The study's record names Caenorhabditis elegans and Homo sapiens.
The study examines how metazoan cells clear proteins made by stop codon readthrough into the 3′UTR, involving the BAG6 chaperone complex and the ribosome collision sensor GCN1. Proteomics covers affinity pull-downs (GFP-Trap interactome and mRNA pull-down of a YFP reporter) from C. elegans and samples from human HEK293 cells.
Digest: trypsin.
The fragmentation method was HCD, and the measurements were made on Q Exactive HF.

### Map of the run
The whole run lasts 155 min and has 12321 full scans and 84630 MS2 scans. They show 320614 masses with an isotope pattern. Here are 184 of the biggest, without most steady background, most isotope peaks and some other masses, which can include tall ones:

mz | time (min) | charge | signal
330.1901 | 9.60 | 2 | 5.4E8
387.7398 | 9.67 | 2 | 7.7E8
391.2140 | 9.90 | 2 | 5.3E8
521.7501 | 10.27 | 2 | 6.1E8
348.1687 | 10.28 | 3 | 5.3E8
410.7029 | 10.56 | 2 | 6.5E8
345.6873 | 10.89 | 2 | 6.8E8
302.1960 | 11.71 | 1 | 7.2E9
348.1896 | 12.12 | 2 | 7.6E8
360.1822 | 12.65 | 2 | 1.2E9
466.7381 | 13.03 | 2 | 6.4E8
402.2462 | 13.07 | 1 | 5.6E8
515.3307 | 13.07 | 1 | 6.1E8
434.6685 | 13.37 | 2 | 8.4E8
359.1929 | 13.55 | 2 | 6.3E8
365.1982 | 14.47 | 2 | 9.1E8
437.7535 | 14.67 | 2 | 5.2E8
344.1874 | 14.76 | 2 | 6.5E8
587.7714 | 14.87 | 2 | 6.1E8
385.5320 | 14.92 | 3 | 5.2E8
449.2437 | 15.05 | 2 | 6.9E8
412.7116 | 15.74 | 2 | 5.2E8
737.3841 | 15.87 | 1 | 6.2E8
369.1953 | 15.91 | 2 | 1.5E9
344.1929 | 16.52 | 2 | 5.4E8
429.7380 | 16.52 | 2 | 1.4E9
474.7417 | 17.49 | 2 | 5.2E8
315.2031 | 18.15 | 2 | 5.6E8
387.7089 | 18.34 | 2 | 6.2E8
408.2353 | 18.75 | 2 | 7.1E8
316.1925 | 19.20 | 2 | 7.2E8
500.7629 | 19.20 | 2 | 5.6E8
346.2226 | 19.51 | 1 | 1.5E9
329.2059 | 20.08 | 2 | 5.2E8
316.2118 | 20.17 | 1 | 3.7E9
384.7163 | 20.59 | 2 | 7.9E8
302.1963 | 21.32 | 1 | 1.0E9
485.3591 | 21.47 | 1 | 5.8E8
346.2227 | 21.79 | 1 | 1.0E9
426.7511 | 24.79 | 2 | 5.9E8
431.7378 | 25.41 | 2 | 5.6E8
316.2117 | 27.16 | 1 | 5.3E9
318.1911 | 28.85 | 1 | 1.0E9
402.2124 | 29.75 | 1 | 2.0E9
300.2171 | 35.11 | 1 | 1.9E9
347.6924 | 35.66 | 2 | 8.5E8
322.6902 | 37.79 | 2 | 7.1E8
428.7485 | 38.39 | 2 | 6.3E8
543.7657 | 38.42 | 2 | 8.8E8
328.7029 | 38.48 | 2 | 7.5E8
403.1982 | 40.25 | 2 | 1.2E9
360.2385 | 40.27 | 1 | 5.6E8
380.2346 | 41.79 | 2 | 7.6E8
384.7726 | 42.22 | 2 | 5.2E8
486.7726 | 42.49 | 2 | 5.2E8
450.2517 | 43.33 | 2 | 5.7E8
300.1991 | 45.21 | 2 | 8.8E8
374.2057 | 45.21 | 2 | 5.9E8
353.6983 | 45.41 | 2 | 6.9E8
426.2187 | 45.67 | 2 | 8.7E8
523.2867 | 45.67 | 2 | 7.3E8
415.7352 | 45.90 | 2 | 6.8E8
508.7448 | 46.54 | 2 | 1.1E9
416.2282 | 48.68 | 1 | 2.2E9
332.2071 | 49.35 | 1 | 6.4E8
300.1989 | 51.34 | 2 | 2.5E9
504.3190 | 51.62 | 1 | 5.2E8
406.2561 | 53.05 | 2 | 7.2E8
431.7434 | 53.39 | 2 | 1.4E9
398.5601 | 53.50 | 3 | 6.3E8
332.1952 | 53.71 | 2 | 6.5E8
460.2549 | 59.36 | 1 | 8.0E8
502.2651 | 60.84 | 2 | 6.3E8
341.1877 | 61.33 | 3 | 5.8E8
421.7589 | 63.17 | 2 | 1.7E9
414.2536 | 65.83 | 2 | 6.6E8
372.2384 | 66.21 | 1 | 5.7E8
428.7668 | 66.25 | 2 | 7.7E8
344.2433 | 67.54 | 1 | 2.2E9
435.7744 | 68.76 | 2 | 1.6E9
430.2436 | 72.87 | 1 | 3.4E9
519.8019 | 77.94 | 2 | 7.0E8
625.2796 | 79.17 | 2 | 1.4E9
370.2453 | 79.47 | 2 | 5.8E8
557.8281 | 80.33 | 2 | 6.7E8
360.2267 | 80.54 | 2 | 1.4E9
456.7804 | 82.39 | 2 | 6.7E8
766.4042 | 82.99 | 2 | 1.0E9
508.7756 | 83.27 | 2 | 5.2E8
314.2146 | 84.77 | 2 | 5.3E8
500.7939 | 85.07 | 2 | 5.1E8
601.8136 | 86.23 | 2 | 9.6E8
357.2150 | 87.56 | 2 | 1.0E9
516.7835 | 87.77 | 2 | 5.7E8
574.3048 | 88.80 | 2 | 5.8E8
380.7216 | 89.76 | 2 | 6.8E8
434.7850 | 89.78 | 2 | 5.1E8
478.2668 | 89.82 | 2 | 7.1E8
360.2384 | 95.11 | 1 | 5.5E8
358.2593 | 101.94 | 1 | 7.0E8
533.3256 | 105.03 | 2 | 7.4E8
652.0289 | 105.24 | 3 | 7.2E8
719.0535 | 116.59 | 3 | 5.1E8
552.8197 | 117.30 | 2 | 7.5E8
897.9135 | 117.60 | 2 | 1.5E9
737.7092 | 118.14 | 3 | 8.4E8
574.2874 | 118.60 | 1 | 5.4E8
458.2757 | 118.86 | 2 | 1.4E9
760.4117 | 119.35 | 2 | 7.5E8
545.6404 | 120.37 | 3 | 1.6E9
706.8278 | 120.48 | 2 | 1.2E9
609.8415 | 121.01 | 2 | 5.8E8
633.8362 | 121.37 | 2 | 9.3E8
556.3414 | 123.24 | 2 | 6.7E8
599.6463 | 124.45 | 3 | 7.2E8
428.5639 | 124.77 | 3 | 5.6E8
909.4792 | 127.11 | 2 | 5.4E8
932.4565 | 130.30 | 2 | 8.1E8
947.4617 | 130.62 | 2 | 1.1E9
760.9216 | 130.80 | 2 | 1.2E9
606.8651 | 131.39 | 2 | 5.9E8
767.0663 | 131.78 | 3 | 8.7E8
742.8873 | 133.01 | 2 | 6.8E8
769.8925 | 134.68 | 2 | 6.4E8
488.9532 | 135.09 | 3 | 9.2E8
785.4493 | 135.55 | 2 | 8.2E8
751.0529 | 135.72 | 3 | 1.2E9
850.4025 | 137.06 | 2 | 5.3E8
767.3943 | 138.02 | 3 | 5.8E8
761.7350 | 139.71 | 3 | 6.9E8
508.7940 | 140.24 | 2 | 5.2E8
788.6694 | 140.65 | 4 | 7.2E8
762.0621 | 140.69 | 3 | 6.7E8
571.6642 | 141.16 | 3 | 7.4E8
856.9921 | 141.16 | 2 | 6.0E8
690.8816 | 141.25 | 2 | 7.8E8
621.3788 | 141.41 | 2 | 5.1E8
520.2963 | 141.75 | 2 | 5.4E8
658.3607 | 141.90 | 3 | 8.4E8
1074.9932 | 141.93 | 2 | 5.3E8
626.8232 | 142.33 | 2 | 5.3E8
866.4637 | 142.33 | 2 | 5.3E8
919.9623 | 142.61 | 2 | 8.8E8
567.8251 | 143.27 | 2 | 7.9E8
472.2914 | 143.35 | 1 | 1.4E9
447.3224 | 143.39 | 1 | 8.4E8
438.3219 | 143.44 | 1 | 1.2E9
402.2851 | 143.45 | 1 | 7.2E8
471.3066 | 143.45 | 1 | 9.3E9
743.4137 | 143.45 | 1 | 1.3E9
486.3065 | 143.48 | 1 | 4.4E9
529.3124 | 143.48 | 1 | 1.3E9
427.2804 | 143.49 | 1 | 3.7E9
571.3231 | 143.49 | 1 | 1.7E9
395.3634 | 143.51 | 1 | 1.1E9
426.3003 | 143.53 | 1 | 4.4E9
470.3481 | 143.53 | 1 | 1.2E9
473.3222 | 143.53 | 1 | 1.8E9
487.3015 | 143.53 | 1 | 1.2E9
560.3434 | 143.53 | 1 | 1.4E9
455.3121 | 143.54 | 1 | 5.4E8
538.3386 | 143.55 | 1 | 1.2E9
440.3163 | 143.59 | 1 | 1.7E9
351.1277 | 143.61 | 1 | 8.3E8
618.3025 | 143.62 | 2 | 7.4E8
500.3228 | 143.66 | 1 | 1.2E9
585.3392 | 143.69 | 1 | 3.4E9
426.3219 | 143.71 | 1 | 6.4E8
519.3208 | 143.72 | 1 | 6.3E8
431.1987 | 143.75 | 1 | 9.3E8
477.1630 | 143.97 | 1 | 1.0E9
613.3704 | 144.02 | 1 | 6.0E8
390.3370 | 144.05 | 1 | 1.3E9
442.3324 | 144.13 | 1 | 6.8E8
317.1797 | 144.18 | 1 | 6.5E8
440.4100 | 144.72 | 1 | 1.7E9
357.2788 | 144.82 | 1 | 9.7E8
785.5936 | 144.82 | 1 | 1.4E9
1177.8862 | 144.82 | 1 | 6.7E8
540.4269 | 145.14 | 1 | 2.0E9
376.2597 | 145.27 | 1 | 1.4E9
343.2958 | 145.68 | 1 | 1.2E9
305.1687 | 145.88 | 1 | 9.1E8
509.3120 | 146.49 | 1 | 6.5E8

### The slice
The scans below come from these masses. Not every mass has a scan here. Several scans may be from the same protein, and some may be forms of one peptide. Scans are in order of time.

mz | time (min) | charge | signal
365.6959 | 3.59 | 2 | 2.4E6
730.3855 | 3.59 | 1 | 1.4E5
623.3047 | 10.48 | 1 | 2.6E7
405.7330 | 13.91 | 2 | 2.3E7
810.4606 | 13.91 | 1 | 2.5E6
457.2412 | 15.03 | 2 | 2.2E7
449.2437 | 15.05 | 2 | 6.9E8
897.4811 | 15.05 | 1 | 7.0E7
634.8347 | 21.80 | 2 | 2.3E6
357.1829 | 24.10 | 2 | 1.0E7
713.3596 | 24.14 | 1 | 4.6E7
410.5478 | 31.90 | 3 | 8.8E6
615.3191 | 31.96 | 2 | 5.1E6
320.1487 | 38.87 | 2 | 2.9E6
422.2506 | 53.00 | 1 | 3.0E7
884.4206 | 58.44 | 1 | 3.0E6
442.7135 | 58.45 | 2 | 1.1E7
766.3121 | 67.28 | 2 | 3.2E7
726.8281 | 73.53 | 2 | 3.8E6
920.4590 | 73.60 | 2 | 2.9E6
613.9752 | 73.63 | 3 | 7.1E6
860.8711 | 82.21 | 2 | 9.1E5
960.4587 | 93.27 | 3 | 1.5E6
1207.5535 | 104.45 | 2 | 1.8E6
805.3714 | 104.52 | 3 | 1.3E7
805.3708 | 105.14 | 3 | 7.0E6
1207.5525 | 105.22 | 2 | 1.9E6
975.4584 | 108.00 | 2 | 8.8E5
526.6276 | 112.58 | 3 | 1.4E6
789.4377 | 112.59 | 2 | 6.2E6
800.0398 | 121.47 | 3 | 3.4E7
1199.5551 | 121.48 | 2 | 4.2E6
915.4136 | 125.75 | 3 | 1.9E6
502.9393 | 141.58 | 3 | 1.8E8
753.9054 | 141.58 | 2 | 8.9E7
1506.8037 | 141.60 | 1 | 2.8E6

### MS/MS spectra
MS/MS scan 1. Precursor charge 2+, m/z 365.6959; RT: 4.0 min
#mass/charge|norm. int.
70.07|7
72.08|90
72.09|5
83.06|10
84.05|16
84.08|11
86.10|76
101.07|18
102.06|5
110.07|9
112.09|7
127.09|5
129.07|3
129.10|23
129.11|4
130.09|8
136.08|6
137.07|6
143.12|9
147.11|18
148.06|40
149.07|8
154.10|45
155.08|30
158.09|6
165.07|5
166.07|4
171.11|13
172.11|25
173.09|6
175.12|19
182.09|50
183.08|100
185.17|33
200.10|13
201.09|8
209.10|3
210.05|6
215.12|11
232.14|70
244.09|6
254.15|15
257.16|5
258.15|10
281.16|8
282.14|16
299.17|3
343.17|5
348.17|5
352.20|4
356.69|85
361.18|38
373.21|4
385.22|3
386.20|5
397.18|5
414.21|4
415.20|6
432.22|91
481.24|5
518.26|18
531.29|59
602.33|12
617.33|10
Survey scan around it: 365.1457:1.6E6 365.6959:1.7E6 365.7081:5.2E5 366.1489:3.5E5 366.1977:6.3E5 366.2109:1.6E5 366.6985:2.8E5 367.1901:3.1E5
Best hit: QAVAEGR (confident)
From: Large ribosomal subunit protein eL15 (rpl-15, P91374)
Fragment matches: 175.12 y(1), 232.14 y(2), 361.18 y(3), 432.22 y(4), 531.29 y(5), 602.33 y(6), 200.10 b(2), 299.17 b(3), 158.09 y(1)-17, 215.12 y(2)-17, 343.17 y(3)-18, 414.21 y(4)-18, 415.20 y(4)-17, 182.09 b(2)-18, 183.08 b(2)-17, 281.16 b(3)-18, 282.14 b(3)-17, 352.20 b(4)-18, 481.24 b(5)-18, 101.07 a(1), 172.11 a(2), 356.69 precursor-18^2, 143.12 internal AV-28, 171.11 internal AV, 173.09 internal AE-28, 201.09 internal AE, 72.08 imm(V), 84.05 imm(E-18), 102.06 imm(E), 112.09 imm(R-17), 129.11 imm(R)

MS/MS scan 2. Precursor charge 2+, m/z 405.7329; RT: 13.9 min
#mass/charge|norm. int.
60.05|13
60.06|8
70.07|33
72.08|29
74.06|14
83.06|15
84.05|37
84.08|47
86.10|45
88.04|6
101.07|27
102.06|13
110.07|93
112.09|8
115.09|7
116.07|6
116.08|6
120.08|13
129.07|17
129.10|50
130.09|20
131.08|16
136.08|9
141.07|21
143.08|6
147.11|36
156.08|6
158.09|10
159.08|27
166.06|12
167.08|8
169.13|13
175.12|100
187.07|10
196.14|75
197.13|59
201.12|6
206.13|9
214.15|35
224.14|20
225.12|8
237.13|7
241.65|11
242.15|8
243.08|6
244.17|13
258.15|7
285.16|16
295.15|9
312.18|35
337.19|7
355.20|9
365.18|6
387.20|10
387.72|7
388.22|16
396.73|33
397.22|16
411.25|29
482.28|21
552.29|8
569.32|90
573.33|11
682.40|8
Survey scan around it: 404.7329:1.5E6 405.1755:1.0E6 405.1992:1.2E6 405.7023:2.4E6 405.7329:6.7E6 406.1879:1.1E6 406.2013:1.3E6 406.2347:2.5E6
Best hit: QLSAVHR (confident)
From: Large ribosomal subunit protein eL15 (rpl-15, P91374)
Fragment matches: 175.12 y(1), 312.18 y(2), 411.25 y(3), 482.28 y(4), 241.65 y(4)^2, 569.32 y(5), 285.16 y(5)^2, 682.40 y(6), 242.15 b(2), 158.09 y(1)-17, 295.15 y(2)-17, 552.29 y(5)-17, 224.14 b(2)-18, 225.12 b(2)-17, 101.07 a(1), 214.15 a(2), 396.73 precursor-18^2, 397.22 precursor-17^2, 131.08 internal SA-28, 141.07 internal SA-18, 159.08 internal SA, 201.12 internal LS, 237.13 internal VH, 258.15 internal SAV, 60.05 imm(S), 72.08 imm(V), 84.05 imm(Q-17), 86.10 imm(L/I), 110.07 imm(H), 112.09 imm(R-17)

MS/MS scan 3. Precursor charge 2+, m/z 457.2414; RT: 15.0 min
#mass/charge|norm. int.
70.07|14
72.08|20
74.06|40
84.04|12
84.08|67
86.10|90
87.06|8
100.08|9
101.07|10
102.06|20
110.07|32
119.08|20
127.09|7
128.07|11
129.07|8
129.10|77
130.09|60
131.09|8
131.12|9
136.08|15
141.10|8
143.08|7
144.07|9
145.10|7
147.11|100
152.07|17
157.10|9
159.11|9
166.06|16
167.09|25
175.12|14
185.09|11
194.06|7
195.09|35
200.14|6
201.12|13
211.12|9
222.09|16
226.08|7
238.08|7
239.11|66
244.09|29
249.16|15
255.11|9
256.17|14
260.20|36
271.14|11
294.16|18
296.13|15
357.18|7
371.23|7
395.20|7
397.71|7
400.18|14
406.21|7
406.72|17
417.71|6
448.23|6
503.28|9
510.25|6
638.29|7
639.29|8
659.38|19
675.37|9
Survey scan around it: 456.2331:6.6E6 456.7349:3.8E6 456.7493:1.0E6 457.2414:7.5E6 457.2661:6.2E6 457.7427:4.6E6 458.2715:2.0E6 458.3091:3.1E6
Best hit: TH[Oxidation]GVNELK (unlikely)
From: Large ribosomal subunit protein eL15 (rpl-15, P91374), if the peptide is right
Fragment matches: 147.11 y(1), 260.20 y(2), 503.28 y(4), 659.38 y(6), 406.72 y(7)^2, 255.11 b(2), 129.10 y(1)-18, 130.09 y(1)-17, 371.23 y(3)-18, 397.71 y(7)-18^2, 74.06 a(1), 271.14 internal GVN, 357.18 internal NEL, 400.18 internal GVNE, 72.08 imm(V), 84.04 imm(E-18), 84.08 imm(K-17), 86.10 imm(L/I), 87.06 imm(N), 102.06 imm(E), 110.07 imm(H)

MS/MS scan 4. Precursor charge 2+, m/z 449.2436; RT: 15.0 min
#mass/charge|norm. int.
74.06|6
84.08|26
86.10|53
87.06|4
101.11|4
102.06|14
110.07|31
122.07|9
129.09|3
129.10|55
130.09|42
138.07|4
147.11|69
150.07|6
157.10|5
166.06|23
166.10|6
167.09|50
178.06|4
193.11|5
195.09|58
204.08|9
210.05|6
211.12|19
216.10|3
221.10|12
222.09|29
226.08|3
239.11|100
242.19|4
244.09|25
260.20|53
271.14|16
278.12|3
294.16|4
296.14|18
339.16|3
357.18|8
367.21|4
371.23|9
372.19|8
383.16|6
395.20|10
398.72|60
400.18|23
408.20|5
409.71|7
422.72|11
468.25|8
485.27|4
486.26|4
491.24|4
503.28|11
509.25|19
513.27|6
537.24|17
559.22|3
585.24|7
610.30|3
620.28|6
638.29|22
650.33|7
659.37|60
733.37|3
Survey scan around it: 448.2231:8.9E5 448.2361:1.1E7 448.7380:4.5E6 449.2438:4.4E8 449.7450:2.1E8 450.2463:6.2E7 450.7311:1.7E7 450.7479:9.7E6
Best hit: THGVNELK (confident)
From: Large ribosomal subunit protein eL15 (rpl-15, P91374)
Fragment matches: 147.11 y(1), 260.20 y(2), 503.28 y(4), 659.37 y(6), 398.72 y(7)^2, 239.11 b(2), 296.14 b(3), 395.20 b(4), 509.25 b(5), 638.29 b(6), 129.10 y(1)-18, 130.09 y(1)-17, 242.19 y(2)-18, 371.23 y(3)-18, 485.27 y(4)-18, 221.10 b(2)-18, 278.12 b(3)-18, 491.24 b(5)-18, 620.28 b(6)-18, 733.37 b(7)-18, 74.06 a(1), 211.12 a(2), 367.21 a(4), 610.30 a(6), 157.10 internal GV, 167.09 internal HG-28, 195.09 internal HG, 216.10 internal NE-28, 226.08 internal NE-18, 244.09 internal NE, 271.14 internal GVN, 294.16 internal HGV, 339.16 internal NEL-18, 357.18 internal NEL, 400.18 internal GVNE, 408.20 internal HGVN, 84.08 imm(K-17), 86.10 imm(L/I), 87.06 imm(N), 101.11 imm(K), 102.06 imm(E), 110.07 imm(H)

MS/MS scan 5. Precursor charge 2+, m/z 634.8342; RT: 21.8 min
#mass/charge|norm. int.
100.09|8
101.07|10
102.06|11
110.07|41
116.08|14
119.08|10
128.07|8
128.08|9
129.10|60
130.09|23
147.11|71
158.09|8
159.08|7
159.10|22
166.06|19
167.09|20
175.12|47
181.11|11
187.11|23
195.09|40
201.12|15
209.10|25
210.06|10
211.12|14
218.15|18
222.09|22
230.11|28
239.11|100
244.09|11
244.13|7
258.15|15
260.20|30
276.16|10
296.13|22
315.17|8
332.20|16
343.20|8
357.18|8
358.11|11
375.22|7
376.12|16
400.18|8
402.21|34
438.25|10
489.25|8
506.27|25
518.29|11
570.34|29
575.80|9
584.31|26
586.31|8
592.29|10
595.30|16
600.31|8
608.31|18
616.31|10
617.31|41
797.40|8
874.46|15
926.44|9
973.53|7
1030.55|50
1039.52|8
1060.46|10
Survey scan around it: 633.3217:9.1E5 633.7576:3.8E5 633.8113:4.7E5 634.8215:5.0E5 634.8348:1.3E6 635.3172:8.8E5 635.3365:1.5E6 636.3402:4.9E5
Relative to scan 4, this peptide measures about 371.18 Da heavier. Shared peaks include scan 4's b(2), b(3) and y(1). Shifted by that mass, divided by the ion's charge: that scan's y(4) to 874.46 (y(7) here), y(6) to 1030.55 (y(9) here), y(7)^2 to 584.31 (y(10)^2 here).
Best hit: THGVNELK[Carboxymethyl]NAK (likely)
From: Large ribosomal subunit protein eL15 (rpl-15, P91374), if the peptide is right
Fragment matches: 147.11 y(1), 218.15 y(2), 332.20 y(3), 518.29 y(4), 874.46 y(7), 973.53 y(8), 1030.55 y(9), 584.31 y(10)^2, 239.11 b(2), 296.13 b(3), 129.10 y(1)-18, 130.09 y(1)-17, 201.12 y(2)-17, 315.17 y(3)-17, 211.12 a(2), 357.18 internal NEL, 400.18 internal GVNE, 102.06 imm(E), 110.07 imm(H)

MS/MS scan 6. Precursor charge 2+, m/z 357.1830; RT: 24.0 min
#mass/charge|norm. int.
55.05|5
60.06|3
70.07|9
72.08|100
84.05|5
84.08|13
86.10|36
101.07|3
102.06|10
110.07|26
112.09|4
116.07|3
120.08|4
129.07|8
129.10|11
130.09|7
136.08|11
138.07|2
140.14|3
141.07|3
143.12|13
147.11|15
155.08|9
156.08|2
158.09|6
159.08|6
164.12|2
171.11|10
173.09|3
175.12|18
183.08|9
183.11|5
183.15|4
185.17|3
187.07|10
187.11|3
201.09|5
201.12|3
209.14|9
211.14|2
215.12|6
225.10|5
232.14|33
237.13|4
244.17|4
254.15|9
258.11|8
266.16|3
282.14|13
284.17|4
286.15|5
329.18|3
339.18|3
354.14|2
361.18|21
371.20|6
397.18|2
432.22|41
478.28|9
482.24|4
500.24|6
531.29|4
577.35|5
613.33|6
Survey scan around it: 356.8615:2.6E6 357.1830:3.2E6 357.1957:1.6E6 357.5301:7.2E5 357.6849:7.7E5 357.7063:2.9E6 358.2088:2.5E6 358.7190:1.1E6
Compared with scan 1, the neutral mass is about 17.03 Da lighter. Shared peaks include that scan's y(1), y(2), y(3), y(4) and y(5). Shifted by that mass: scan 1's b(2) to 183.08, b(3) to 282.14.
Best hit: [Gln->pyro-Glu]-QAVAEGR (confident)
From: Large ribosomal subunit protein eL15 (rpl-15, P91374)
Fragment matches: 175.12 y(1), 232.14 y(2), 361.18 y(3), 432.22 y(4), 531.29 y(5), 183.08 b(2), 282.14 b(3), 158.09 y(1)-17, 215.12 y(2)-17, 84.05 a(1), 155.08 a(2), 254.15 a(3), 143.12 internal AV-28, 159.08 internal EG-28, 171.11 internal AV, 173.09 internal AE-28, 187.07 internal EG, 201.09 internal AE, 258.11 internal AEG, 72.08 imm(V), 101.07 imm(Q), 102.06 imm(E), 112.09 imm(R-17)

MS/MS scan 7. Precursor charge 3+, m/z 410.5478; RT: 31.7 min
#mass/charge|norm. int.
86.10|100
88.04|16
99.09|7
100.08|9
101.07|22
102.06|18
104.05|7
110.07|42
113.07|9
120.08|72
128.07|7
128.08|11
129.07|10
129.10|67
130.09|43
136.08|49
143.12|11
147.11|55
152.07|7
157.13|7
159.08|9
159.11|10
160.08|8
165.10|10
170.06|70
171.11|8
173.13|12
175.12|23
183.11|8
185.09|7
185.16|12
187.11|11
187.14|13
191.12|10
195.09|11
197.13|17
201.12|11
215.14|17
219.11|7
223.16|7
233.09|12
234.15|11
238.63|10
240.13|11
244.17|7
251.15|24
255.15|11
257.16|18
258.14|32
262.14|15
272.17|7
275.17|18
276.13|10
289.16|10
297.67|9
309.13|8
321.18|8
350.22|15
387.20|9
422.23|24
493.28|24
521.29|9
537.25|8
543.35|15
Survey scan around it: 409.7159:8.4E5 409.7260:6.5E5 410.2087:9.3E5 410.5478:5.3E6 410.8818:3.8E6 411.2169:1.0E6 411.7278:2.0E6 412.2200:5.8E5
Best hit: VLHGNTDAFQK (confident)
From: Actin-related protein 2 (arx-2, P53489)
Fragment matches: 147.11 y(1), 275.17 y(2), 422.23 y(3), 493.28 y(4), 350.22 b(3), 521.29 b(5), 129.10 y(1)-18, 130.09 y(1)-17, 257.16 y(2)-18, 258.14 y(2)-17, 185.16 a(2), 309.13 internal HGN, 86.10 imm(L/I), 88.04 imm(D), 101.07 imm(Q), 110.07 imm(H), 120.08 imm(F)

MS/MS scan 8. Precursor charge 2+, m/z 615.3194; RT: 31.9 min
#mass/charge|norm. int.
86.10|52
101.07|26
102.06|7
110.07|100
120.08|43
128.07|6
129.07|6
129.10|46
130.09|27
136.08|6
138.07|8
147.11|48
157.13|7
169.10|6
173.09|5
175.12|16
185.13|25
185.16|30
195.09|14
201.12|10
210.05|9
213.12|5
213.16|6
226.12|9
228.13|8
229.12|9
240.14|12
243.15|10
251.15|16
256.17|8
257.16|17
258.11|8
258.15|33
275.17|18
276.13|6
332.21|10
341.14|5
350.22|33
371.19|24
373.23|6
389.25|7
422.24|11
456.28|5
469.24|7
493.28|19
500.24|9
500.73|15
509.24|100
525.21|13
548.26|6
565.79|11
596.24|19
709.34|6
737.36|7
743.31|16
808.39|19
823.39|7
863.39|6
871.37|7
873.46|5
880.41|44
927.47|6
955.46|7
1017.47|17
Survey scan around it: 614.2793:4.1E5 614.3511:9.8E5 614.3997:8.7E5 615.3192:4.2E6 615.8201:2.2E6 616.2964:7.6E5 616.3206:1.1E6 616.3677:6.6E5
Same neutral mass as scan 7, at another charge and at about the same time. The peaks in common include scan 7's b(3), y(1), y(2), y(3) and y(4).
Best hit: VLHGNTDAFQK (confident)
From: Actin-related protein 2 (arx-2, P53489)
Fragment matches: 147.11 y(1), 275.17 y(2), 422.24 y(3), 493.28 y(4), 823.39 y(7), 880.41 y(8), 1017.47 y(9), 509.24 y(9)^2, 565.79 y(10)^2, 213.16 b(2), 350.22 b(3), 737.36 b(7), 808.39 b(8), 955.46 b(9), 129.10 y(1)-18, 130.09 y(1)-17, 257.16 y(2)-18, 258.15 y(2)-17, 863.39 y(8)-17, 500.24 y(9)-18^2, 500.73 y(9)-17^2, 332.21 b(3)-18, 185.16 a(2), 927.47 a(9), 195.09 internal HG, 251.15 internal LH, 276.13 internal FQ, 86.10 imm(L/I), 101.07 imm(Q), 110.07 imm(H), 120.08 imm(F)

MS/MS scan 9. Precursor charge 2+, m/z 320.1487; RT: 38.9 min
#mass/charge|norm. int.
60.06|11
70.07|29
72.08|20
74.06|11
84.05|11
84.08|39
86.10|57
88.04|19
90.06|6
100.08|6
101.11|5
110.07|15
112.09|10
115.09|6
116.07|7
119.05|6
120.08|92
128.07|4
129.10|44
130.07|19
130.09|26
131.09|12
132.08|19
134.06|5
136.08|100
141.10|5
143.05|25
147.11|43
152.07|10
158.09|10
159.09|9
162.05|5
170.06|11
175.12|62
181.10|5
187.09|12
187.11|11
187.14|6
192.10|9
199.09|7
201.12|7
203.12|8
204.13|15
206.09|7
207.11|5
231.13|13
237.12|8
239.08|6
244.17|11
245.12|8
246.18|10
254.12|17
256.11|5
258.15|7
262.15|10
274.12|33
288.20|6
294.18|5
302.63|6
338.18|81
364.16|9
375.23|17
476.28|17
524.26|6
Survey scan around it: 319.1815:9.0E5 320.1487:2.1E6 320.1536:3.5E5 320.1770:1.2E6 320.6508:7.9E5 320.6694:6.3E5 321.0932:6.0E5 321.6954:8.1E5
Best hit: unassigned

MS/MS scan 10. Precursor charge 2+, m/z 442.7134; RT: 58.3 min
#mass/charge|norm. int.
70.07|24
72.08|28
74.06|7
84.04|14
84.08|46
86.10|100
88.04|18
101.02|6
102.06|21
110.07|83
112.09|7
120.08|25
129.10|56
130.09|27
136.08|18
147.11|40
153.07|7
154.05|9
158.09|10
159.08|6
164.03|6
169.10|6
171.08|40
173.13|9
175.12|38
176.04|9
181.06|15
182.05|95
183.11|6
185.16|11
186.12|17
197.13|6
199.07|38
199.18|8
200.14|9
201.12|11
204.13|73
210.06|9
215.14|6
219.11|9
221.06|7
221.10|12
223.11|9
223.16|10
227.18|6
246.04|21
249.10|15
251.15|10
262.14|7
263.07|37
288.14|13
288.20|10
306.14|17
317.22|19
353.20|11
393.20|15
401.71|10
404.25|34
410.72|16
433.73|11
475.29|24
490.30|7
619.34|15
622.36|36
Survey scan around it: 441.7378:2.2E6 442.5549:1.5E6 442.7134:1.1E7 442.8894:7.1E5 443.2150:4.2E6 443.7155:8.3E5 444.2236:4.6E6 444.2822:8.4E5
Best hit: DM[Oxidation]FASLGK (confident)
From: Myosin regulatory light chain (mlc-4, Q09510)
Fragment matches: 147.11 y(1), 204.13 y(2), 317.22 y(3), 404.25 y(4), 475.29 y(5), 622.36 y(6), 263.07 b(2), 129.10 y(1)-18, 130.09 y(1)-17, 186.12 y(2)-18, 199.07 b(2)-64, 88.04 a(1), 410.72 precursor-64^2, 288.14 internal FAS-18, 306.14 internal FAS, 84.08 imm(K-17), 86.10 imm(L/I), 120.08 imm(F)

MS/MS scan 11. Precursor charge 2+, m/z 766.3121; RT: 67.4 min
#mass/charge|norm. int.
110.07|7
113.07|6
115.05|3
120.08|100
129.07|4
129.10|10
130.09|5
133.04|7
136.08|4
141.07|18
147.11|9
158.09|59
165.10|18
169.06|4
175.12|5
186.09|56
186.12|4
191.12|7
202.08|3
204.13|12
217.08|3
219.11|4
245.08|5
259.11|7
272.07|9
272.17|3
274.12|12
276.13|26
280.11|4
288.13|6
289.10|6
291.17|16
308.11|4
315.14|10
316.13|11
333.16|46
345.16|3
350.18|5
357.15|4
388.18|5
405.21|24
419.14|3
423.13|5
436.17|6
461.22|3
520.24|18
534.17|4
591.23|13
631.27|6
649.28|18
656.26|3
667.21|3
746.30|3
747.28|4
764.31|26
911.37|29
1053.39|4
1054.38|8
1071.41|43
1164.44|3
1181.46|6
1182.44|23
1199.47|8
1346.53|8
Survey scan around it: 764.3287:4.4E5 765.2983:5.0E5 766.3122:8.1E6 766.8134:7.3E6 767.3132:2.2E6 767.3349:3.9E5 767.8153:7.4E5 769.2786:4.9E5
Best hit: NAFQC[Carbamidomethyl]FDEDNSGK (confident)
From: Myosin regulatory light chain (mlc-4, Q09510)
Fragment matches: 147.11 y(1), 204.13 y(2), 291.17 y(3), 405.21 y(4), 520.24 y(5), 649.28 y(6), 764.31 y(7), 911.37 y(8), 1071.41 y(9), 1199.47 y(10), 1346.53 y(11), 186.09 b(2), 333.16 b(3), 461.22 b(4), 129.10 y(1)-18, 130.09 y(1)-17, 186.12 y(2)-18, 388.18 y(4)-17, 631.27 y(6)-18, 747.28 y(7)-17, 1053.39 y(9)-18, 1054.38 y(9)-17, 1181.46 y(10)-18, 1182.44 y(10)-17, 591.23 y(10)-18^2, 169.06 b(2)-17, 315.14 b(3)-18, 316.13 b(3)-17, 158.09 a(2), 191.12 internal AF-28, 202.08 internal NS, 217.08 internal DE-28, 219.11 internal AF, 245.08 internal DE, 276.13 internal FQ, 280.11 internal C[Carbamidomethyl]F-28, 289.10 internal QC[Carbamidomethyl], 308.11 internal C[Carbamidomethyl]F, 423.13 internal C[Carbamidomethyl]FD, 436.17 internal FQC[Carbamidomethyl], 120.08 imm(F), 133.04 imm(C(cam))

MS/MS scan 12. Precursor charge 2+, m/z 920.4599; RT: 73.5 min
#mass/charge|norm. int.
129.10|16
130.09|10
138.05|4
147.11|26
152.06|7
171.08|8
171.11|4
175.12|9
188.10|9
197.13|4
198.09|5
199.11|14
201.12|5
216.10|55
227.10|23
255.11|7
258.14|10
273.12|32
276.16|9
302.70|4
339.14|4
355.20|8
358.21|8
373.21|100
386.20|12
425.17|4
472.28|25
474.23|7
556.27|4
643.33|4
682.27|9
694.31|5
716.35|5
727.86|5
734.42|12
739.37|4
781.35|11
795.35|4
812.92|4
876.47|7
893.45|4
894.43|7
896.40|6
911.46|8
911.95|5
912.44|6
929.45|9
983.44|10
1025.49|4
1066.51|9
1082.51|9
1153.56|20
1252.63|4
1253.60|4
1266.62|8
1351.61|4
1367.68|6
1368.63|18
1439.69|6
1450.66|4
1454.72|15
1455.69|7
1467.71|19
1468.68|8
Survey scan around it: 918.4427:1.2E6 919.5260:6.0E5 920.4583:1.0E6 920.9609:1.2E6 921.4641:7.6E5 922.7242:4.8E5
Best hit: NTGISTISHNVEDVPEK (confident)
From: Major facilitator superfamily (MFS) profile domain-containing protein (mfsc-1, D1MN75)
Fragment matches: 147.11 y(1), 276.16 y(2), 373.21 y(3), 472.28 y(4), 716.35 y(6), 929.45 y(8), 1066.51 y(9), 1153.56 y(10), 1266.62 y(11), 1367.68 y(12), 1454.72 y(13), 727.86 y(13)^2, 812.92 y(15)^2, 216.10 b(2), 273.12 b(3), 386.20 b(4), 911.46 b(9), 1025.49 b(10), 1253.60 b(12), 1368.63 b(13), 1467.71 b(14), 129.10 y(1)-18, 130.09 y(1)-17, 258.14 y(2)-18, 355.20 y(3)-18, 912.44 y(8)-17, 198.09 b(2)-18, 255.11 b(3)-18, 556.27 b(6)-18, 893.45 b(9)-18, 894.43 b(9)-17, 1351.61 b(13)-17, 1450.66 b(14)-17, 188.10 a(2), 358.21 a(4), 911.95 precursor-17^2, 171.11 internal GI, 197.13 internal VP, 199.11 internal PE-28, 201.12 internal IS, 227.10 internal PE

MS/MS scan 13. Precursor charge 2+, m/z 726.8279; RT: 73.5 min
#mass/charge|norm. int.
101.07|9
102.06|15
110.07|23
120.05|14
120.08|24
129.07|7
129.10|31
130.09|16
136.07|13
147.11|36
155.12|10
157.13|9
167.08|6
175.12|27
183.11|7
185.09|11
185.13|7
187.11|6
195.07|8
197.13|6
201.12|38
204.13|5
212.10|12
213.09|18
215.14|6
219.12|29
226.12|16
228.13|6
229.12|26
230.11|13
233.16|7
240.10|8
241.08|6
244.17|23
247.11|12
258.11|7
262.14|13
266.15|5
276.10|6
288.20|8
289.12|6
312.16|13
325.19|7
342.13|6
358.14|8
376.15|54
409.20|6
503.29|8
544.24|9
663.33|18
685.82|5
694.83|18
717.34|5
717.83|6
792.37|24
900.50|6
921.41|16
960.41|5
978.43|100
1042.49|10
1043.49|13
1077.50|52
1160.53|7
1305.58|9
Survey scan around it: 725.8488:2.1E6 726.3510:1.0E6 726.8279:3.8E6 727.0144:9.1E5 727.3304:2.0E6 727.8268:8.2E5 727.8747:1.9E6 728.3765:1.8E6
Best hit: DLM[Oxidation]VGEEC[Carbamidomethyl]SQLR (confident)
From: Actin-related protein 2 (arx-2, P53489)
Fragment matches: 175.12 y(1), 288.20 y(2), 503.29 y(4), 663.33 y(5), 792.37 y(6), 921.41 y(7), 978.43 y(8), 1077.50 y(9), 229.12 b(2), 376.15 b(3), 312.16 b(3)-64, 358.14 b(3)-18, 201.12 a(2), 694.83 precursor-64^2, 717.83 precursor-18^2, 219.12 internal M[Oxidation]V-28, 247.11 internal M[Oxidation]V, 101.07 imm(Q), 102.06 imm(E)

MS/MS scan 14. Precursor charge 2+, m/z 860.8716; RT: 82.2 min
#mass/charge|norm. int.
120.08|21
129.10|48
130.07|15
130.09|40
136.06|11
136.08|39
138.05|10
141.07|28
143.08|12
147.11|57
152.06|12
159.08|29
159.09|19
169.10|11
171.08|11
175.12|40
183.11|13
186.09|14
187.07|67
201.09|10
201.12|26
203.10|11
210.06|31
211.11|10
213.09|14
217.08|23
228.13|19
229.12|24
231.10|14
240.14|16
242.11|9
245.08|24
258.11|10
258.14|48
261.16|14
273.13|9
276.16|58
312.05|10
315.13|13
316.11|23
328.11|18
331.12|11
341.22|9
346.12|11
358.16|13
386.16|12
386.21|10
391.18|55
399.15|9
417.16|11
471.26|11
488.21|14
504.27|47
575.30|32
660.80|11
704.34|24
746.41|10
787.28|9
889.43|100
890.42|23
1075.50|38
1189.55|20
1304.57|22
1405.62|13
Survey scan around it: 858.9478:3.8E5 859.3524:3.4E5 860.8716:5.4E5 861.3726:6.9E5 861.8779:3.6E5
Best hit: ADETDNWGQEALDEK (confident)
From: BTB domain-containing protein (ivns-1, Q21854)
Fragment matches: 147.11 y(1), 276.16 y(2), 391.18 y(3), 504.27 y(4), 575.30 y(5), 704.34 y(6), 889.43 y(8), 1075.50 y(9), 1189.55 y(10), 1304.57 y(11), 1405.62 y(12), 187.07 b(2), 316.11 b(3), 417.16 b(4), 129.10 y(1)-18, 130.09 y(1)-17, 258.14 y(2)-18, 399.15 b(4)-18, 159.08 a(2), 186.09 internal GQ, 201.09 internal EA, 201.12 internal LD-28, 203.10 internal ET-28, 213.09 internal ET-18, 217.08 internal TD, 229.12 internal LD, 231.10 internal ET, 245.08 internal DE, 315.13 internal GQE, 328.11 internal DET-18, 331.12 internal TDN, 346.12 internal DET, 358.16 internal LDE, 159.09 imm(W)

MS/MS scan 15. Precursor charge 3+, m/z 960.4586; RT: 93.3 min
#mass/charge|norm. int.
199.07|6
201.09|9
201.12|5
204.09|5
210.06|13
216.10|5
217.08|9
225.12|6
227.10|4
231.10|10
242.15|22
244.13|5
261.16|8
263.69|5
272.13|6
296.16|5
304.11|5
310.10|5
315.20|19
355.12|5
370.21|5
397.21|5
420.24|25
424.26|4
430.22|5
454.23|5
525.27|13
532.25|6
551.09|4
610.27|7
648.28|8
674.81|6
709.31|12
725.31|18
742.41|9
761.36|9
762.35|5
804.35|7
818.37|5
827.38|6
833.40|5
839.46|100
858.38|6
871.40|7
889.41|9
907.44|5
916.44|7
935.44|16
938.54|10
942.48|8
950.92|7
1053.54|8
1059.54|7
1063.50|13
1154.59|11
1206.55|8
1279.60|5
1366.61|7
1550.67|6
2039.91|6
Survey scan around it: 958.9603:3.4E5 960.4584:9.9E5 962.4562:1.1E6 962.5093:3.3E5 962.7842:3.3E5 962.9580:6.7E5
Best hit: TEELHDPLQSESSAAETDVPPTTQPAK via the M+1 peak (confident)
From: PH domain-containing protein (C26B9.1, Q18202)
Fragment matches: 315.20 y(3), 742.41 y(7), 839.46 y(8), 420.24 y(8)^2, 938.54 y(9), 1053.54 y(10), 1154.59 y(11), 231.10 b(2), 610.27 b(5), 725.31 b(6), 935.44 b(8), 1063.50 b(9), 532.25 b(9)^2, 1279.60 b(11), 1366.61 b(12), 2039.91 b(19), 201.12 y(2)-17, 804.35 b(7)-18, 674.81 b(12)-18^2, 199.07 internal SE-18, 201.09 internal AE, 216.10 internal QS, 217.08 internal SE, 242.15 internal LQ, 296.16 internal PPT, 304.11 internal SES, 397.21 internal PPTT, 454.23 internal DPLQ, 525.27 internal PPTTQ

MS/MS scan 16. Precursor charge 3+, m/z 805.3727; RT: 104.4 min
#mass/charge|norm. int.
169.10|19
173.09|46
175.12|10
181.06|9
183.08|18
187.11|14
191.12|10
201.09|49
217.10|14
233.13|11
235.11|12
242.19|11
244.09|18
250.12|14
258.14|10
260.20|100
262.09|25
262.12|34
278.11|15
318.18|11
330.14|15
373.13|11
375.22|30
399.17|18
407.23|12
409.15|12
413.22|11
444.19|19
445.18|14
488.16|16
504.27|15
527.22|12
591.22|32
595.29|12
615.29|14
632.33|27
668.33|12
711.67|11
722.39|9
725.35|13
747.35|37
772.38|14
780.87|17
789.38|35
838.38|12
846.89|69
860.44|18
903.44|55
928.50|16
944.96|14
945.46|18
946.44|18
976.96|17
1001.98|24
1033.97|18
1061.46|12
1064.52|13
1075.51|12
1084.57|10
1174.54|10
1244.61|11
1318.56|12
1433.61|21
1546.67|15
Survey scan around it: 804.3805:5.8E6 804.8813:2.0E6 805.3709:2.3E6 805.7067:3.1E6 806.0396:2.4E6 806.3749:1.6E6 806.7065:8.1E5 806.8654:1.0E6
Best hit: EAFNM[Oxidation]IDQNRDGFIDQEDLK (confident)
From: Myosin regulatory light chain (mlc-4, Q09510)
Fragment matches: 260.20 y(2), 375.22 y(3), 504.27 y(4), 632.33 y(5), 747.35 y(6), 860.44 y(7), 1064.52 y(9), 668.33 y(11)^2, 725.35 y(12)^2, 789.38 y(13)^2, 846.89 y(14)^2, 903.44 y(15)^2, 976.96 y(16)^2, 1033.97 y(17)^2, 201.09 b(2), 242.19 y(2)-18, 615.29 y(5)-17, 780.87 y(13)-17^2, 838.38 y(14)-17^2, 944.96 y(16)-64^2, 1001.98 y(17)-64^2, 183.08 b(2)-18, 330.14 b(3)-18, 444.19 b(4)-18, 445.18 b(4)-17, 591.22 b(5)-18, 173.09 a(2), 244.09 internal DQ, 262.09 internal NM[Oxidation], 262.12 internal FN, 318.18 internal GFI, 373.13 internal DQE, 409.15 internal FNM[Oxidation], 488.16 internal DQED, 945.46 y(16)-64^2 M+1

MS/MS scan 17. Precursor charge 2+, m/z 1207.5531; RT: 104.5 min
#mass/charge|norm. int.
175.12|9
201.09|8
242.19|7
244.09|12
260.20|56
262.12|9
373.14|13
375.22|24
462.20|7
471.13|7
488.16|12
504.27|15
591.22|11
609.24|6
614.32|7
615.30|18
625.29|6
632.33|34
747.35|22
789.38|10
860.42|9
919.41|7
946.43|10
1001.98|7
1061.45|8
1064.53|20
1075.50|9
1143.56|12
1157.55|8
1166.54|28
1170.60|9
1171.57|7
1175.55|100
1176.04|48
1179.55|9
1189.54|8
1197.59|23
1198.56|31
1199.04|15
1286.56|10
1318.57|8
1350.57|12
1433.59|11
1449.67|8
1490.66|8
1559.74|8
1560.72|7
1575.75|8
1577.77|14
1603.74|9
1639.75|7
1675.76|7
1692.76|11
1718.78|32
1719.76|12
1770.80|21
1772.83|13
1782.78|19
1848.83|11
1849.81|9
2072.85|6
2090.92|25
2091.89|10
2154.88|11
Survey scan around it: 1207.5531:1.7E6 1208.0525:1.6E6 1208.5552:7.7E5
The same neutral mass as scan 16, at another charge and at about the same time. Recurring here: that scan's y(2), y(3), y(4), y(5), y(6), y(7), y(9) and y(13)^2.
Best hit: EAFNM[Oxidation]IDQNRDGFIDQEDLK (confident)
From: Myosin regulatory light chain (mlc-4, Q09510)
Fragment matches: 260.20 y(2), 375.22 y(3), 504.27 y(4), 632.33 y(5), 747.35 y(6), 860.42 y(7), 1064.53 y(9), 1179.55 y(10), 1449.67 y(12), 1577.77 y(13), 789.38 y(13)^2, 1692.76 y(14), 201.09 b(2), 462.20 b(4), 609.24 b(5), 1350.57 b(11), 1782.78 b(15), 2154.88 b(18), 242.19 y(2)-18, 614.32 y(5)-18, 615.30 y(5)-17, 1559.74 y(13)-18, 1560.72 y(13)-17, 1675.76 y(14)-17, 591.22 b(5)-18, 1061.45 b(9)-18, 1490.66 b(13)-64, 1603.74 b(14)-64, 1718.78 b(15)-64, 2090.92 b(18)-64, 1175.55 precursor-64^2, 1198.56 precursor-18^2, 1199.04 precursor-17^2, 244.09 internal DQ, 262.12 internal FN, 373.14 internal DQE, 488.16 internal DQED

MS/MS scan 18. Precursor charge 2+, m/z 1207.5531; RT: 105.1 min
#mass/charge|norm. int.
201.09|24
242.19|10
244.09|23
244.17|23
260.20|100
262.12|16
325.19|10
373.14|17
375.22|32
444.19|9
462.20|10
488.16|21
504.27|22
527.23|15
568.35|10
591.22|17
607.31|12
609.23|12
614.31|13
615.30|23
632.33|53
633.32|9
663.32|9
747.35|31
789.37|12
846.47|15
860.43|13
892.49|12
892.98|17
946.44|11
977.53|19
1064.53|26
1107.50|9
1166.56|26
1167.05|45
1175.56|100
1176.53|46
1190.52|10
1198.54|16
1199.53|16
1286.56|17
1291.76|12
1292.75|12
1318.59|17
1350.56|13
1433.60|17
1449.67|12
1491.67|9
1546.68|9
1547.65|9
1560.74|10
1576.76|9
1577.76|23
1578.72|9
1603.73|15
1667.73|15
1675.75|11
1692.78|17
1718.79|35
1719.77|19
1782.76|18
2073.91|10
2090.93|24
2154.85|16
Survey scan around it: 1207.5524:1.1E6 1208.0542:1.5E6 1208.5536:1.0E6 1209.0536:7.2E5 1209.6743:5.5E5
The same precursor as scan 17. The peaks in common include that scan's y(4), y(5), y(6), y(7), y(9), y(13), y(13)^2 and y(14).
Best hit: EAFNM[Oxidation]IDQNRDGFIDQEDLK (confident)
From: Myosin regulatory light chain (mlc-4, Q09510)
Fragment matches: 260.20 y(2), 375.22 y(3), 504.27 y(4), 632.33 y(5), 747.35 y(6), 860.43 y(7), 1064.53 y(9), 1577.76 y(13), 789.37 y(13)^2, 1692.78 y(14), 1107.50 y(18)^2, 201.09 b(2), 462.20 b(4), 609.23 b(5), 1350.56 b(11), 1667.73 b(14), 1782.76 b(15), 242.19 y(2)-18, 614.31 y(5)-18, 615.30 y(5)-17, 1560.74 y(13)-17, 1675.75 y(14)-17, 444.19 b(4)-18, 591.22 b(5)-18, 1175.56 precursor-64^2, 1198.54 precursor-18^2, 244.09 internal DQ, 262.12 internal FN, 373.14 internal DQE, 488.16 internal DQED

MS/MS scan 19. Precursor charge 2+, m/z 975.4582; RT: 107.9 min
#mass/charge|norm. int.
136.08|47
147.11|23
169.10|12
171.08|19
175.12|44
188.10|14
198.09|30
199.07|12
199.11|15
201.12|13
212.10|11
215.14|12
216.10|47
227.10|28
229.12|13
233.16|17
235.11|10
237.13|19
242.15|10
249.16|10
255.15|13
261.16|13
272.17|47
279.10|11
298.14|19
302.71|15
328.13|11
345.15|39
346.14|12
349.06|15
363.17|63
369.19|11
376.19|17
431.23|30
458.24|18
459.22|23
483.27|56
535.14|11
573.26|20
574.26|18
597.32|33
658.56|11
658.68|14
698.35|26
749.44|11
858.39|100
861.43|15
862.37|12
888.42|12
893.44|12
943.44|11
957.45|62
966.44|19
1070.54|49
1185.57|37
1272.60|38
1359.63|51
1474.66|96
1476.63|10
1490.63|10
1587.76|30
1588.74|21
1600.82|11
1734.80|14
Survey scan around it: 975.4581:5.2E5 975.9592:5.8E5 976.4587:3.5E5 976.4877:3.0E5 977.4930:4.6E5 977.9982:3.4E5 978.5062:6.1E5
Best hit: QSFIDSSDLVC[Carbamidomethyl]TNPNPR (confident)
From: Phosphatidic acid phosphatase type 2/haloperoxidase domain-containing protein (plpp-1.3, Q19403)
Fragment matches: 175.12 y(1), 272.17 y(2), 483.27 y(4), 597.32 y(5), 698.35 y(6), 858.39 y(7), 957.45 y(8), 1070.54 y(9), 1185.57 y(10), 1272.60 y(11), 1359.63 y(12), 1474.66 y(13), 1587.76 y(14), 1734.80 y(15), 216.10 b(2), 363.17 b(3), 255.15 y(2)-17, 369.19 y(3)-17, 198.09 b(2)-18, 199.07 b(2)-17, 345.15 b(3)-18, 346.14 b(3)-17, 458.24 b(4)-18, 459.22 b(4)-17, 573.26 b(5)-18, 574.26 b(5)-17, 862.37 b(8)-18, 188.10 a(2), 966.44 precursor-18^2, 201.12 internal ID-28, 212.10 internal NP, 229.12 internal ID, 233.16 internal FI-28, 235.11 internal SF, 261.16 internal FI, 376.19 internal FID

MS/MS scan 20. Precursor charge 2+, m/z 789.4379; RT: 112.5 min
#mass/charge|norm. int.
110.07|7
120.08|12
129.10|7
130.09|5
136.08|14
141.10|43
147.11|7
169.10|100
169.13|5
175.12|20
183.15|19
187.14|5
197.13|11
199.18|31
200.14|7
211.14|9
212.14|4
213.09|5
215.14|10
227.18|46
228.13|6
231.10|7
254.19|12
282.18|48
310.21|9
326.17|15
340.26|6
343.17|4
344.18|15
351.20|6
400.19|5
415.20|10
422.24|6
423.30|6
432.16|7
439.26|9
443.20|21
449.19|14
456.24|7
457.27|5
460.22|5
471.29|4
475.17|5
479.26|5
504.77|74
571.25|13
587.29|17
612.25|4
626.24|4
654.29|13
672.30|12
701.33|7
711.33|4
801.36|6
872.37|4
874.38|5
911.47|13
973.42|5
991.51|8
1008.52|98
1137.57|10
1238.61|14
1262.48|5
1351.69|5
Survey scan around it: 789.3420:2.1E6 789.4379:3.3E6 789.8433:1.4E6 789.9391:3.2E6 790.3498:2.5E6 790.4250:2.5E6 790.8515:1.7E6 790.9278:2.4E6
Best hit: LLLTEPPLNPNSNR (confident)
From: Actin-related protein 2 (arx-2, P53489)
Fragment matches: 175.12 y(1), 587.29 y(5), 701.33 y(6), 911.47 y(8), 456.24 y(8)^2, 1008.52 y(9), 504.77 y(9)^2, 1137.57 y(10), 1238.61 y(11), 1351.69 y(12), 227.18 b(2), 340.26 b(3), 991.51 y(9)-17, 423.30 b(4)-18, 199.18 a(2), 326.17 internal LTE-18, 344.18 internal LTE, 422.24 internal PPLN, 457.27 internal LLTE

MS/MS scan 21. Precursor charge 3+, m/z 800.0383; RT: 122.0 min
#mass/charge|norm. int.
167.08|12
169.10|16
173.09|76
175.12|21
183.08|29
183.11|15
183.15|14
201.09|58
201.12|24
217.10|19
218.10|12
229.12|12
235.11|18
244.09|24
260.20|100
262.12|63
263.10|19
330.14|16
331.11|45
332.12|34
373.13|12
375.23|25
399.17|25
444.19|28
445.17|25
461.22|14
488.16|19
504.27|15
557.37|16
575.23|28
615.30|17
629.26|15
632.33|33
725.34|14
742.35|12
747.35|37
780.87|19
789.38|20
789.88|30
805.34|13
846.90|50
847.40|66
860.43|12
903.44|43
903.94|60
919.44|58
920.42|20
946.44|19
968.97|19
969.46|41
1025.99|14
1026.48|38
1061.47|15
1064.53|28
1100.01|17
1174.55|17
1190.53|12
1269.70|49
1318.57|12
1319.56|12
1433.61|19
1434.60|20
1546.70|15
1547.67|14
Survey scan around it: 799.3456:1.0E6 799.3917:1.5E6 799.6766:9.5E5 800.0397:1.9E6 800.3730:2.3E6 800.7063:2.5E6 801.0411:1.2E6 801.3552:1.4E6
Against scan 17, this peptide measures about 16.00 Da lighter. The peaks in common include scan 17's y(2), y(3), y(4), y(5), y(6), y(7), y(9) and y(13)^2.
Best hit: EAFNMIDQNRDGFIDQEDLK (confident)
From: Myosin regulatory light chain (mlc-4, Q09510)
Fragment matches: 260.20 y(2), 375.23 y(3), 504.27 y(4), 632.33 y(5), 747.35 y(6), 860.43 y(7), 1064.53 y(9), 725.34 y(12)^2, 789.38 y(13)^2, 846.90 y(14)^2, 903.44 y(15)^2, 968.97 y(16)^2, 1025.99 y(17)^2, 201.09 b(2), 615.30 y(5)-17, 780.87 y(13)-17^2, 183.08 b(2)-18, 330.14 b(3)-18, 444.19 b(4)-18, 445.17 b(4)-17, 575.23 b(5)-18, 173.09 a(2), 201.12 internal ID-28, 229.12 internal ID, 244.09 internal DQ, 262.12 internal FN, 373.13 internal DQE, 789.88 y(13)^2 M+1, 847.40 y(14)^2 M+1, 903.94 y(15)^2 M+1

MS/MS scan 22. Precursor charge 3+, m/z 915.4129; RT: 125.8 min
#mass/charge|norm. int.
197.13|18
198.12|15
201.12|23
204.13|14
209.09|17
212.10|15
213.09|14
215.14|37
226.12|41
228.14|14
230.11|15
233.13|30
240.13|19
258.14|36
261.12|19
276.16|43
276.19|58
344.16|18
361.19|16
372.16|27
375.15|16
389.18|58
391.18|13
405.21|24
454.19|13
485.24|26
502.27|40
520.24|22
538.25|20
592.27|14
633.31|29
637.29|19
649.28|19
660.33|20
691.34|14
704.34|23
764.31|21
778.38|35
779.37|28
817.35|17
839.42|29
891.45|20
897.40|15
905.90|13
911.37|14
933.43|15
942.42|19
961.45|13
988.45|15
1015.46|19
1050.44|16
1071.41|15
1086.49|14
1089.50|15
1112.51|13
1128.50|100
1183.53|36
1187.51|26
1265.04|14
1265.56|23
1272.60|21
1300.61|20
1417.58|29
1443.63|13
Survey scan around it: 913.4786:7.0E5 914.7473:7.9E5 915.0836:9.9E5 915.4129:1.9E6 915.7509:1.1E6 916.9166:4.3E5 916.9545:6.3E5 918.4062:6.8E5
Best hit: LTGTDPEEVIRN[Deamidated]AFQC[Carbamidomethyl]FDEDNSGK via the M+1 peak (likely); or LTGTDPEEVIRNAFQ[Deamidated]C[Carbamidomethyl]FDEDNSGK via the M+1 peak (unlikely)
From: Myosin regulatory light chain (mlc-4, Q09510)
Fragment matches, assuming the first: 204.13 y(2), 405.21 y(4), 520.24 y(5), 649.28 y(6), 764.31 y(7), 911.37 y(8), 1071.41 y(9), 1417.58 y(12), 1015.46 y(17)^2, 1128.50 y(19)^2, 1265.04 y(22)^2, 215.14 b(2), 1112.51 b(19)^2, 942.42 y(16)-17^2, 197.13 b(2)-18, 375.15 internal TGTD

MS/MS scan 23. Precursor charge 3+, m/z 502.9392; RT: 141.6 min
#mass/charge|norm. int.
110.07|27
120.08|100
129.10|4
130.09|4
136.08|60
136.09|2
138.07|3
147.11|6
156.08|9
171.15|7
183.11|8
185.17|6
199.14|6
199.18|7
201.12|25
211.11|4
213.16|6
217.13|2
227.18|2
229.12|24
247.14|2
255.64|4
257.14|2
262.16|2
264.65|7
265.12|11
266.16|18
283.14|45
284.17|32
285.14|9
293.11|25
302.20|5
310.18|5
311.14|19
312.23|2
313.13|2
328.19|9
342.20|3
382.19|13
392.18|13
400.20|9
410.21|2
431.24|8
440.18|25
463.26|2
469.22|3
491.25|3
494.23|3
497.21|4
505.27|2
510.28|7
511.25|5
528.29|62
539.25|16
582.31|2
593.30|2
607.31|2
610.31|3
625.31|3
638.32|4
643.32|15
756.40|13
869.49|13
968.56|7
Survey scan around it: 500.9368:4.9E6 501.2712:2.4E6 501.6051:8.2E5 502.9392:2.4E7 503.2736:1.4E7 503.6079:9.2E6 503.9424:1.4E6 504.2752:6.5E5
Best hit: FYEVVLIDPFHK (confident)
From: Large ribosomal subunit protein eL15 (rpl-15, P91374)
Fragment matches: 147.11 y(1), 284.17 y(2), 431.24 y(3), 528.29 y(4), 264.65 y(4)^2, 643.32 y(5), 756.40 y(6), 869.49 y(7), 968.56 y(8), 311.14 b(2), 440.18 b(3), 539.25 b(4), 638.32 b(5), 129.10 y(1)-18, 130.09 y(1)-17, 266.16 y(2)-18, 510.28 y(4)-18, 625.31 y(5)-18, 283.14 a(2), 511.25 a(4), 171.15 internal VV-28, 185.17 internal VL-28, 199.14 internal VV, 199.18 internal LI-28, 201.12 internal EV-28, 211.11 internal EV-18, 213.16 internal VL, 227.18 internal LI, 229.12 internal EV, 257.14 internal FH-28, 265.12 internal YE-28, 285.14 internal FH, 293.11 internal YE, 310.18 internal EVV-18, 312.23 internal VVL, 328.19 internal EVV, 342.20 internal LID, 382.19 internal PFH, 392.18 internal YEV, 491.25 internal YEVV, 497.21 internal DPFH, 110.07 imm(H), 120.08 imm(F), 136.08 imm(Y)

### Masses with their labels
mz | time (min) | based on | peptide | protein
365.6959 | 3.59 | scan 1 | QAVAEGR | rpl-15
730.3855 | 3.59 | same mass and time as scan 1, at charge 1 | QAVAEGR | rpl-15
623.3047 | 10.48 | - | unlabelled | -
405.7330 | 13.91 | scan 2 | QLSAVHR | rpl-15
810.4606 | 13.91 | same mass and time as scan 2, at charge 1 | QLSAVHR | rpl-15
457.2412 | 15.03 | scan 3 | TH[Oxidation]GVNELK (only a guess) | rpl-15, if the peptide is right
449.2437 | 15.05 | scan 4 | THGVNELK | rpl-15
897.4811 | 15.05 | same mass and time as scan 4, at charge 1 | THGVNELK | rpl-15
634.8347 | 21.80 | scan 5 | THGVNELK[Carboxymethyl]NAK (uncertain) | rpl-15, if the peptide is right
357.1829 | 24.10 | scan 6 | [Gln->pyro-Glu]-QAVAEGR | rpl-15
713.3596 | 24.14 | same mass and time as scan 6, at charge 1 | [Gln->pyro-Glu]-QAVAEGR | rpl-15
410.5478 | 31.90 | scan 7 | VLHGNTDAFQK | arx-2
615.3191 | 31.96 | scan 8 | VLHGNTDAFQK | arx-2
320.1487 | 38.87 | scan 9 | unlabelled | -
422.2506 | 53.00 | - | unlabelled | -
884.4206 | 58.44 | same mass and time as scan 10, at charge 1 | DM[Oxidation]FASLGK | mlc-4
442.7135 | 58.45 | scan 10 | DM[Oxidation]FASLGK | mlc-4
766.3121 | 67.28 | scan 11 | NAFQC[Carbamidomethyl]FDEDNSGK | mlc-4
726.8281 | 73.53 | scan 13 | DLM[Oxidation]VGEEC[Carbamidomethyl]SQLR | arx-2
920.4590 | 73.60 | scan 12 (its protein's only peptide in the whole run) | NTGISTISHNVEDVPEK | mfsc-1 (rests on one peptide)
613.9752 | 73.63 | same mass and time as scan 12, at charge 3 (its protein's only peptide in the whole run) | NTGISTISHNVEDVPEK | mfsc-1 (rests on one peptide)
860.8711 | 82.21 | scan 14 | ADETDNWGQEALDEK | ivns-1
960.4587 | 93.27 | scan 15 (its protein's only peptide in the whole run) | TEELHDPLQSESSAAETDVPPTTQPAK via the M+1 peak | C26B9.1 (rests on one peptide)
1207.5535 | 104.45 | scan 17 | EAFNM[Oxidation]IDQNRDGFIDQEDLK | mlc-4
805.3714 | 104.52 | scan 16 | EAFNM[Oxidation]IDQNRDGFIDQEDLK | mlc-4
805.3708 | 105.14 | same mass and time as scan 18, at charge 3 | EAFNM[Oxidation]IDQNRDGFIDQEDLK | mlc-4
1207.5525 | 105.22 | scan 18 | EAFNM[Oxidation]IDQNRDGFIDQEDLK | mlc-4
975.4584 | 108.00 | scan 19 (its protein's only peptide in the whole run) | QSFIDSSDLVC[Carbamidomethyl]TNPNPR | plpp-1.3 (rests on one peptide)
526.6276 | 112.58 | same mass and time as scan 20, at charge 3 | LLLTEPPLNPNSNR | arx-2
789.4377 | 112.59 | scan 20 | LLLTEPPLNPNSNR | arx-2
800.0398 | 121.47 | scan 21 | EAFNMIDQNRDGFIDQEDLK | mlc-4
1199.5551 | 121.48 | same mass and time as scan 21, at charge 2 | EAFNMIDQNRDGFIDQEDLK | mlc-4
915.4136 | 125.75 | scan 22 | LTGTDPEEVIRN[Deamidated]AFQC[Carbamidomethyl]FDEDNSGK via the M+1 peak (uncertain) | mlc-4
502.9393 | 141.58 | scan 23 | FYEVVLIDPFHK | rpl-15
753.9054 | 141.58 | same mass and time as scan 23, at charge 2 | FYEVVLIDPFHK | rpl-15
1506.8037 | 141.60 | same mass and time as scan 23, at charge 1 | FYEVVLIDPFHK | rpl-15

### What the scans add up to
- Scans 1, 2, 4, 6 and 23: 4 peptides of Large ribosomal subunit protein eL15 (rpl-15, P91374). These scans cover residues 32-38, 86-93, 99-105 and 129-140 of its 204 residues. Scans 3 and 5 may belong here too.
- Scans 7, 8, 13 and 20: 3 peptides of Actin-related protein 2 (arx-2, P53489). These scans cover residues 54-65, 107-120 and 329-339 of its 395 residues.
- Scans 10, 11, 16, 17, 18, 21 and 22: 4 peptides of Myosin regulatory light chain (mlc-4, Q09510). These scans cover residues 34-61 and 94-117 of its 172 residues.